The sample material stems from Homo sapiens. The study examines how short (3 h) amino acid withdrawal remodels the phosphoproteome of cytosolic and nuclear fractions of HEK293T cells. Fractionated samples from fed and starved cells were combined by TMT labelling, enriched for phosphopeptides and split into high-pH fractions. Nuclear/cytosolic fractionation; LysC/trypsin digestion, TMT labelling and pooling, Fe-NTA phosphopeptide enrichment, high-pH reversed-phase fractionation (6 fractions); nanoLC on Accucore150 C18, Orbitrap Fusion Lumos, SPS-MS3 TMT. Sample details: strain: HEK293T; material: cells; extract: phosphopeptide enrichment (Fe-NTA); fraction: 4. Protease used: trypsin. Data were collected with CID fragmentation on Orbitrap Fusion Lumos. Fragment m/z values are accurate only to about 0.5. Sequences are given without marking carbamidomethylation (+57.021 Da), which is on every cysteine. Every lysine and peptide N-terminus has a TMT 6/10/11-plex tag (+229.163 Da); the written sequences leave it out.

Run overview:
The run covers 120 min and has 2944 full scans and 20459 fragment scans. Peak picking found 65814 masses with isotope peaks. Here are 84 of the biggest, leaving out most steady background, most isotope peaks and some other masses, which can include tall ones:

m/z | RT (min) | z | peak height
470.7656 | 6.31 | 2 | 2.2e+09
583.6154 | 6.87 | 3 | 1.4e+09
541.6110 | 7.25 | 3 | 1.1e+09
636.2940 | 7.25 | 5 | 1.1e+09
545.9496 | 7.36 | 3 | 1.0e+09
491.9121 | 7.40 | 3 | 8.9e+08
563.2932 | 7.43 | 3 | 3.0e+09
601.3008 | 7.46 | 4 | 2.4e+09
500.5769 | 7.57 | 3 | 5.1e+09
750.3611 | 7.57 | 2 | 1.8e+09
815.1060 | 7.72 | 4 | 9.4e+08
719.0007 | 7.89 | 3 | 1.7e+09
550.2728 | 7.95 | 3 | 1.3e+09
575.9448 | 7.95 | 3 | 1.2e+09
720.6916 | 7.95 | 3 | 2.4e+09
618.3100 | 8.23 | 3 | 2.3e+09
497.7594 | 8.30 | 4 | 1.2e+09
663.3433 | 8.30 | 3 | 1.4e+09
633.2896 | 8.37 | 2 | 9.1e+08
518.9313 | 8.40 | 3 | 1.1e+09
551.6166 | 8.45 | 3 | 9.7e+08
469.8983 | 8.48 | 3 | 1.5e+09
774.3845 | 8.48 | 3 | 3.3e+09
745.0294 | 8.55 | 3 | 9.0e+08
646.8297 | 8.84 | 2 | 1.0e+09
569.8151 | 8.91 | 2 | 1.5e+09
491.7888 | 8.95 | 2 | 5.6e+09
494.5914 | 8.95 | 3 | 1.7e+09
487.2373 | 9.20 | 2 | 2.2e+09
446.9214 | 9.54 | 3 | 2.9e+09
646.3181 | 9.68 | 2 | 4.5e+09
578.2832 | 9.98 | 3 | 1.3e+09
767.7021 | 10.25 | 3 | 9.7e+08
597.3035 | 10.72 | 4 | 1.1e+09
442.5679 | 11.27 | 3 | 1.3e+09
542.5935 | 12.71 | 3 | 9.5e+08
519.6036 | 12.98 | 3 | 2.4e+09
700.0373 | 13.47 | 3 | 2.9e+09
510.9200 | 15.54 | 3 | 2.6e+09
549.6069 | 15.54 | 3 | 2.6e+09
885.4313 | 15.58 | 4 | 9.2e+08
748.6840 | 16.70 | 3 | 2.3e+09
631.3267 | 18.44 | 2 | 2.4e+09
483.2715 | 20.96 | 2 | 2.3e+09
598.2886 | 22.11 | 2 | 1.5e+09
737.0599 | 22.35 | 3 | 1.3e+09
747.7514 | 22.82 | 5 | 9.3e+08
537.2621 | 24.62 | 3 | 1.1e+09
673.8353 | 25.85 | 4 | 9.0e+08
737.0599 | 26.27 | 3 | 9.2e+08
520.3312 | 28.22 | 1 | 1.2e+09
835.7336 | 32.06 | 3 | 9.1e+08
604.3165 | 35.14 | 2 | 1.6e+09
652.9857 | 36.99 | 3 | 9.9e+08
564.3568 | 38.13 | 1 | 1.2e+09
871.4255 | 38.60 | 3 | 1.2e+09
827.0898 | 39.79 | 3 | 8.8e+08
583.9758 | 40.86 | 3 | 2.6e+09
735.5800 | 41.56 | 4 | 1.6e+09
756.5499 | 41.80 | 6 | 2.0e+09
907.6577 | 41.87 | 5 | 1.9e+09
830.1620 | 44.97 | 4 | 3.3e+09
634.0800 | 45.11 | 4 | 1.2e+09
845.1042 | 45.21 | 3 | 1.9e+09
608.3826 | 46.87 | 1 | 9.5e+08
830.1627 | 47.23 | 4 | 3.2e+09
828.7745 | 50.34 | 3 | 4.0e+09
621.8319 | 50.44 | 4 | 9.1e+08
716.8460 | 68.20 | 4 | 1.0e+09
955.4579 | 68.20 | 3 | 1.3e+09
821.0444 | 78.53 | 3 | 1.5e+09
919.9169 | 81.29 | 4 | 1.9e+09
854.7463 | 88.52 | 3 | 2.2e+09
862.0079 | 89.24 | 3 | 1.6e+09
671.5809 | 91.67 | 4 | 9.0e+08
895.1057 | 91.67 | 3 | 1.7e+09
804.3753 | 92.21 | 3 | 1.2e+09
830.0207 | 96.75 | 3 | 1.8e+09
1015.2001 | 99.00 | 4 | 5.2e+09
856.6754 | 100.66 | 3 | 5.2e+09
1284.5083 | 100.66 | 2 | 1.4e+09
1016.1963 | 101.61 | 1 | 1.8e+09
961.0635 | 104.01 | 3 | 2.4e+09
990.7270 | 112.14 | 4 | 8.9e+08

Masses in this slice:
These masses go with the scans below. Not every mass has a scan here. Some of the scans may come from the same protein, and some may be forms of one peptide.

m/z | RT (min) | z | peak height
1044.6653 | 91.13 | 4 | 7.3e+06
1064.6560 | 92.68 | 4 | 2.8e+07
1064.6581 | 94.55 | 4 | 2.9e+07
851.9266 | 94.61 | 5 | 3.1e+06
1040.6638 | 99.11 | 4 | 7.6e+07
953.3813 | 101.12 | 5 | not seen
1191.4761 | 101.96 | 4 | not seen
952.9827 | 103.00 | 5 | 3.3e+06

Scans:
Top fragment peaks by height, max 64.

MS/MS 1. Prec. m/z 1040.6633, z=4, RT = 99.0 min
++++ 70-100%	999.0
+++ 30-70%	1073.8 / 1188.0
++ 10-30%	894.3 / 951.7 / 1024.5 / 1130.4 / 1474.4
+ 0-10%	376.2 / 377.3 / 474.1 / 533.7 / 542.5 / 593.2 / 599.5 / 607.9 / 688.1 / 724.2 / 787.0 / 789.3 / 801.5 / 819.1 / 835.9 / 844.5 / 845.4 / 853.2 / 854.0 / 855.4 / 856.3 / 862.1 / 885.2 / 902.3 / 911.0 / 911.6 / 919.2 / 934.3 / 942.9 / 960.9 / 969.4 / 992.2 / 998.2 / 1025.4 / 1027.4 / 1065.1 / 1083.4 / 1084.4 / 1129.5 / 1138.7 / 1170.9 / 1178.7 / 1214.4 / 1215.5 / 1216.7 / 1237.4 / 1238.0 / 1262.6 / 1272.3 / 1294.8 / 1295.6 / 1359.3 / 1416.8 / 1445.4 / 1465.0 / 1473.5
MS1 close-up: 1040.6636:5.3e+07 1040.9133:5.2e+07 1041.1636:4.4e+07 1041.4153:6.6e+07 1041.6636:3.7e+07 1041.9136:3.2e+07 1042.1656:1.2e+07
Assigned peaks: 376.2 y1 +K; 902.3 y5; 853.2 y13²⁺; 1073.8 y17²⁺; 1130.4 y18²⁺ +L; 1473.5 y25²⁺; 377.3 b1 +F; 593.2 b3 +SE; 724.2 b4 +M; 855.4 b5 +M; 969.4 b6 +N; 1083.4 b7 +N; 1214.4 b8 +M; 894.3 b14²⁺; 1024.5 y17-H3PO4²⁺; 999.0 b16-H2O²⁺; 607.9 b8²⁺ or y8-H2O²⁺; 1188.0 y19²⁺ or y20-H3PO4²⁺; 856.3 b5 iso1; 1084.4 b7 iso1
Sequence: FSEMMNNMGGDEDVDLPEVDGADDDSQDS(+79.97)DDEK
How sure: 0.80
Other contenders: FSEMMNNMGGDEDVDLPEVDGADDDS(+79.97)QDSDDEK 0.20
Localization is not certain.

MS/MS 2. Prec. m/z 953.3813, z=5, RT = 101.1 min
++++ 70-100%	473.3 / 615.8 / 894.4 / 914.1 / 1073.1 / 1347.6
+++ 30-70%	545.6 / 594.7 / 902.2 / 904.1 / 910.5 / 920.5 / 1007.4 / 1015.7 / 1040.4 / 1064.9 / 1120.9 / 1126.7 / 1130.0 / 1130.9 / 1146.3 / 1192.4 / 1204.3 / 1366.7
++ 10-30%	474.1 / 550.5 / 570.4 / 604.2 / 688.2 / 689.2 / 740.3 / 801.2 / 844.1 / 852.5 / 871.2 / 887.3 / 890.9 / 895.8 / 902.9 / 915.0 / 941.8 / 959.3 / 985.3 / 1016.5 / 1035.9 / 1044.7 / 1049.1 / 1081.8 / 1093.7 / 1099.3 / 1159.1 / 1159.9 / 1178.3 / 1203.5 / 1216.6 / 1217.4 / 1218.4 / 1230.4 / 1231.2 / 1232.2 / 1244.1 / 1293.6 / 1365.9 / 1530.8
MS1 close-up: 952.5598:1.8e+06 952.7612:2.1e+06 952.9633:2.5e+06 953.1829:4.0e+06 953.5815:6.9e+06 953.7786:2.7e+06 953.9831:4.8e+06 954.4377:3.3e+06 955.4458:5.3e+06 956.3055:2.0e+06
Assigned peaks: 473.3 y4; 604.2 y5 +M; 1203.5 y19²⁺; 1365.9 y22²⁺ +PEV; 740.3 b4; 985.3 b6 +MN; 1099.3 b7 +N; 1230.4 b8 +M; 852.5 b13²⁺; 1204.3 y20-H3PO4²⁺; 1244.1 y20-H2O²⁺; 474.1 y4 iso1; 1231.2 b8 iso1
Sequence: FSEM(+15.99)MNNMGGDEDVDLPEVDGADDDSQDS(+79.97)DDEKMPDLE isolated at M+2
How sure: 0.45
Other contenders: FSEM(+15.99)MNNMGGDEDVDLPEVDGADDDS(+79.97)QDSDDEKMPDLE isolated at M+2 0.40
Localization is not certain.

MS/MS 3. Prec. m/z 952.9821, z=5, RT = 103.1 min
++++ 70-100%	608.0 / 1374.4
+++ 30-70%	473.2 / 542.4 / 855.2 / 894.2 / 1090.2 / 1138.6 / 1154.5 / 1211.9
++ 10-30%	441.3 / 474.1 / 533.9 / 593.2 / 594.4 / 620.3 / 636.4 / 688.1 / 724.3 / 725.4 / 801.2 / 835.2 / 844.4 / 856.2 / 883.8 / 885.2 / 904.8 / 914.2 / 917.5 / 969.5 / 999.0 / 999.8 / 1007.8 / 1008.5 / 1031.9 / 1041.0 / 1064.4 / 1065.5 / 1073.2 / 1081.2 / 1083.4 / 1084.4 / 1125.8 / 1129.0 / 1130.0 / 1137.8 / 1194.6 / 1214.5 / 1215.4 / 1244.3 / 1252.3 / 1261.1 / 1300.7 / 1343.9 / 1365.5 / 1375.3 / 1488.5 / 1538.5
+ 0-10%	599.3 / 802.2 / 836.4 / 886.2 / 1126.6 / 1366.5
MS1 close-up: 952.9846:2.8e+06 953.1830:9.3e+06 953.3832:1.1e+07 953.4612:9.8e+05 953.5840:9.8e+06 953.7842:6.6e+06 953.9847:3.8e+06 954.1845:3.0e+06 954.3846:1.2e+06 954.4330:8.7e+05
Assigned peaks: 473.2 y4; 620.3 y5 +M(+15.99); 1538.5 y11; 917.5 y13²⁺ +S(+79.97)Q; 1211.9 y19²⁺; 1261.1 y20²⁺ +V; 1374.4 y22²⁺ +PE; 593.2 b3 +FSE; 724.3 b4 +M; 855.2 b5 +M; 969.5 b6 +N; 1083.4 b7 +N; 542.4 b7²⁺; 1214.5 b8 +M; 1041.0 y16-H3PO4²⁺; 1488.5 y24²⁺ or y25-H3PO4²⁺; 474.1 y4 iso1; 725.4 b4 iso1; 856.2 b5 iso1; 1084.4 b7 iso1; 1215.4 b8 iso1
Sequence: FSEMMNNMGGDEDVDLPEVDGADDDS(+79.97)QDSDDEKM(+15.99)PDLE
How sure: 0.50
Other contenders: FSEMMNNMGGDEDVDLPEVDGADDDSQDS(+79.97)DDEKM(+15.99)PDLE 0.40
Localization is not certain.

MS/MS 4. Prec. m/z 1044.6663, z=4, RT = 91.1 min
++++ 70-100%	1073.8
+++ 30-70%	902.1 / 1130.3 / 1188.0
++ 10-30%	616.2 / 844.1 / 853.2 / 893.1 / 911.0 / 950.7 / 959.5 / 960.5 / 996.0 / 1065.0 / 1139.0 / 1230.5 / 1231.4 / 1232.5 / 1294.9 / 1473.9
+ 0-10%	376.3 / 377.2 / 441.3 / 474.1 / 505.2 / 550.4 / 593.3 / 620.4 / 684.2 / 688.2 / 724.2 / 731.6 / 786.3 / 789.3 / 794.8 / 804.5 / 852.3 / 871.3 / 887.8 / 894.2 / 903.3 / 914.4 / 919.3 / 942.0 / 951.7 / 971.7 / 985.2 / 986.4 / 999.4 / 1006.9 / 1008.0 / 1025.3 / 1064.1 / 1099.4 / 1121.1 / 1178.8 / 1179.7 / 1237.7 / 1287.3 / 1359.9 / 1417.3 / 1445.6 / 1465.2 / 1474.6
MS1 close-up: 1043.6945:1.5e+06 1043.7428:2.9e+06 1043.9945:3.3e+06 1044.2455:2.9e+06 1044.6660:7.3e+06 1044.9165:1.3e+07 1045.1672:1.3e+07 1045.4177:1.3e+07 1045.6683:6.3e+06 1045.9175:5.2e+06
Assigned peaks: 376.3 y1 +K; 505.2 y2 +E; 620.4 y3 +D; 902.1 y5 +S(+79.97)D; 789.3 y11²⁺; 911.0 y14²⁺ +DGA; 960.5 y15²⁺ +V; 1025.3 y16²⁺ +E; 1073.8 y17²⁺ +P; 1130.3 y18²⁺ +L; 1294.9 y21²⁺ +DVD; 1473.9 y25²⁺; 593.3 b3 +FSE; 724.2 b4 +M; 871.3 b5 +M(+15.99); 985.2 b6 +N; 1099.4 b7 +N; 1230.5 b8 +M; 1287.3 b9 +G; 852.3 b13²⁺; 959.5 b15²⁺ +VD; 919.3 y6-H3PO4; 999.4 y6-H2O; 1006.9 b16-H2O²⁺; 853.2 b5-H2O or y13²⁺; 903.3 y5 iso1; 1231.4 b8 iso1
Sequence: FSEMM(+15.99)NNMGGDEDVDLPEVDGADDDSQDS(+79.97)DDEK
How sure: 0.65
Other contenders: FSEM(+15.99)MNNMGGDEDVDLPEVDGADDDSQDS(+79.97)DDEK 0.25; FSEMM(+15.99)NNMGGDEDVDLPEVDGADDDS(+79.97)QDSDDEK 0.05
Localization is not certain.

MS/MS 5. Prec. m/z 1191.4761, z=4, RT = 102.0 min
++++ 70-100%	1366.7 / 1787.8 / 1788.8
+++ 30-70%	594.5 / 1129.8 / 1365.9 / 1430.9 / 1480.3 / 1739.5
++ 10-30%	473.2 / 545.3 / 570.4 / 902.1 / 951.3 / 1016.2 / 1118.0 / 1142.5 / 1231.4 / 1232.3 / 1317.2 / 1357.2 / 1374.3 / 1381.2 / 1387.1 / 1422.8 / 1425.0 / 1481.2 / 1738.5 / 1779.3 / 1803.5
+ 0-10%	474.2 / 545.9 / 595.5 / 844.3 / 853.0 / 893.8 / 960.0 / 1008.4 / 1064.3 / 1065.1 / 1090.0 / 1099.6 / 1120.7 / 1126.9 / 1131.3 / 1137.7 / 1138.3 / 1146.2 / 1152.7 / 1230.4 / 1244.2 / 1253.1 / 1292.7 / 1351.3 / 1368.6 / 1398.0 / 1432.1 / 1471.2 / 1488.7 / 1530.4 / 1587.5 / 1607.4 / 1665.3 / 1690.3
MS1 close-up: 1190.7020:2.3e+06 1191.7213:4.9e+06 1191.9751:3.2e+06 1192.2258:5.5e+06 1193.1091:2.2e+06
Assigned peaks: 473.2 y4; 545.9 y7²⁺ +EKM; 1146.2 y18²⁺; 1253.1 y20²⁺ +VD; 1365.9 y22²⁺ +PE; 1422.8 y23²⁺ +L; 1480.3 y24²⁺ +D; 1587.5 y26²⁺ +DV; 1099.6 b7; 1230.4 b8 +M; 902.1 b14²⁺; 1244.2 y20-H2O²⁺; 1471.2 y24-H2O²⁺; 474.2 y4 iso1
Sequence: FSEM(+15.99)MNNMGGDEDVDLPEVDGADDDSQDS(+79.97)DDEKMPDLE isolated at M+2
How sure: 0.25
Other contenders: FSEMM(+15.99)NNMGGDEDVDLPEVDGADDDSQDS(+79.97)DDEKMPDLE isolated at M+2 0.25; FSEMM(+15.99)NNMGGDEDVDLPEVDGADDDS(+79.97)QDSDDEKMPDLE isolated at M+2 0.15; FSEMM(+15.99)NN(+0.98)MGGDEDVDLPEVDGADDDSQDS(+79.97)DDEKMPDLE isolated at M+1 0.05

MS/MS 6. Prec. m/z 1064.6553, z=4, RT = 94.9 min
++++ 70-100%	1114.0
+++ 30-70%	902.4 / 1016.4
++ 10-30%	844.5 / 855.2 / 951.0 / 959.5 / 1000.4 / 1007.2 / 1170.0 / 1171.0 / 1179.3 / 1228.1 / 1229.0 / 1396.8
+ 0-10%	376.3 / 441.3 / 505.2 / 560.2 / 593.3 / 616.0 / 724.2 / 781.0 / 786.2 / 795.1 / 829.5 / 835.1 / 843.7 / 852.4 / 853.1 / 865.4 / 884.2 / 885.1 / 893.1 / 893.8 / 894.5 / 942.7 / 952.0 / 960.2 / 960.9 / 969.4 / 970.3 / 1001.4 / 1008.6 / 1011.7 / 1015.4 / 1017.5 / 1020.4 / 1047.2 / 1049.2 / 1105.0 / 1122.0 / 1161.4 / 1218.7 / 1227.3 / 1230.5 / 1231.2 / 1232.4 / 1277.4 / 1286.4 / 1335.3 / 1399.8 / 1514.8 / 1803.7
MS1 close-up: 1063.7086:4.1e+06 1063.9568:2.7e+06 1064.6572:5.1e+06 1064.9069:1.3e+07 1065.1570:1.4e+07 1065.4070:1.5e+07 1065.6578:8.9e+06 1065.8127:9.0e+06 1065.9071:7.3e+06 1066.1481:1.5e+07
Assigned peaks: 376.3 y1 +K; 505.2 y2 +E; 902.4 y5 +S(+79.97)DD; 829.5 y11²⁺; 893.8 y13²⁺ +GA; 951.0 y14²⁺ +D; 1170.0 y18²⁺; 1277.4 y20²⁺ +VD; 593.3 b3 +FSE; 724.2 b4 +M; 855.2 b5 +M; 969.4 b6 +N; 1230.5 b8 +NM(+15.99); 959.5 b15²⁺; 1016.4 b16²⁺ +L; 844.5 y13-H3PO4²⁺; 1000.4 y15²⁺ or y6-NH3; 970.3 b6 iso1
Sequence: FSEMMNNM(+15.99)GGDEDVDLPEVDGADDDS(+79.97)QDS(+79.97)DDEK
How sure: 0.90

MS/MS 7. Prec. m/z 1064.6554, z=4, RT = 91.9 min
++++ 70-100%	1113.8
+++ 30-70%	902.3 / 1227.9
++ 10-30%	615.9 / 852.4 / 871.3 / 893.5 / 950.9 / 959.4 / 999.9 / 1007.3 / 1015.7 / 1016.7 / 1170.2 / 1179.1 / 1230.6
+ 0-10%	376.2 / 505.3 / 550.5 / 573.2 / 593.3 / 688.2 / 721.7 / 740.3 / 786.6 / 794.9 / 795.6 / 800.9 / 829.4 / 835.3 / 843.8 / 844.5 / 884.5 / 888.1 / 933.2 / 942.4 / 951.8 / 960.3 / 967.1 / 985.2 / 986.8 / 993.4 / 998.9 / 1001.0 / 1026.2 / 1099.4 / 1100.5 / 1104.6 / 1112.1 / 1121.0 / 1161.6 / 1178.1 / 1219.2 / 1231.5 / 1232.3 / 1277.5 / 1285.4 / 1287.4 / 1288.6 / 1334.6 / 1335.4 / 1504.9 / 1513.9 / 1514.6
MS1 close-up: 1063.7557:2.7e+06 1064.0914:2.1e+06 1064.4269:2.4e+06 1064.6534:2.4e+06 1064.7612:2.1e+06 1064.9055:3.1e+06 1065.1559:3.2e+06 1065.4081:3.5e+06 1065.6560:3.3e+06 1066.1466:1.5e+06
Same precursor as scan 6, but 3 min earlier. A modification may sit on another residue here, which would move the fragments between the two sites. The peaks in common include that scan's y1, y2, y5, y11²⁺, y13²⁺, y14²⁺, y18²⁺ and y20²⁺.
Assigned peaks: 376.2 y1 +K; 505.3 y2 +E; 902.3 y5 +S(+79.97)DD; 573.2 y7²⁺ +QD; 829.4 y11²⁺; 893.5 y13²⁺ +GA; 950.9 y14²⁺ +D; 1113.8 y17²⁺ +PEV; 1170.2 y18²⁺ +L; 1277.5 y20²⁺ +VD; 1334.6 y21²⁺ +D; 1513.9 y25²⁺; 593.3 b3 +FSE; 740.3 b4 +M(+15.99); 871.3 b5 +M; 985.2 b6 +N; 1099.4 b7 +N; 1230.6 b8 +M; 615.9 b8²⁺; 1287.4 b9 +G; 852.4 b13²⁺; 959.4 b15²⁺ +VD; 844.5 y13-H3PO4²⁺; 1121.0 y18-H3PO4²⁺; 1285.4 y21-H3PO4²⁺; 1007.3 b16-H2O²⁺ or b16-NH3²⁺; 1015.7 b16²⁺ or y16-H3PO4²⁺; 1227.9 y19²⁺ or y20-H3PO4²⁺; 1100.5 b7 iso1; 1231.5 b8 iso1
Sequence: FSEM(+15.99)MNNMGGDEDVDLPEVDGADDDS(+79.97)QDS(+79.97)DDEK
How sure: 0.85
Other contenders: FSEMM(+15.99)NNMGGDEDVDLPEVDGADDDS(+79.97)QDS(+79.97)DDEK 0.15
Localization is not certain.

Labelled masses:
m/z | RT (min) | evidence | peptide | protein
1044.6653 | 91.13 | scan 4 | FSEMM(+15.99)NNMGGDEDVDLPEVDGADDDSQDS(+79.97)DDEK (site uncertain) | PTGES3
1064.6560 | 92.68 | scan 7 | FSEM(+15.99)MNNMGGDEDVDLPEVDGADDDS(+79.97)QDS(+79.97)DDEK (site uncertain) | PTGES3
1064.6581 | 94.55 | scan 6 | FSEMMNNM(+15.99)GGDEDVDLPEVDGADDDS(+79.97)QDS(+79.97)DDEK | PTGES3
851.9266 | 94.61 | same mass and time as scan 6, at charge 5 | FSEMMNNM(+15.99)GGDEDVDLPEVDGADDDS(+79.97)QDS(+79.97)DDEK | PTGES3
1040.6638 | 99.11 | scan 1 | FSEMMNNMGGDEDVDLPEVDGADDDSQDS(+79.97)DDEK (site uncertain) | PTGES3
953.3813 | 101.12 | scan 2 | FSEM(+15.99)MNNMGGDEDVDLPEVDGADDDSQDS(+79.97)DDEKMPDLE isolated at M+2 (site uncertain) | PTGES3
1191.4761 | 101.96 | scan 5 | FSEM(+15.99)MNNMGGDEDVDLPEVDGADDDSQDS(+79.97)DDEKMPDLE isolated at M+2 (only a guess) | PTGES3, if the peptide is right
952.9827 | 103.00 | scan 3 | FSEMMNNMGGDEDVDLPEVDGADDDS(+79.97)QDSDDEKM(+15.99)PDLE (site uncertain) | PTGES3

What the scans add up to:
- Scans 1, 2, 3, 4, 6 and 7: 2 peptides of Prostaglandin E synthase 3 (PTGES3, Q15185). These scans cover residues 123-160 of its 160 residues. Scan 5 may belong here too.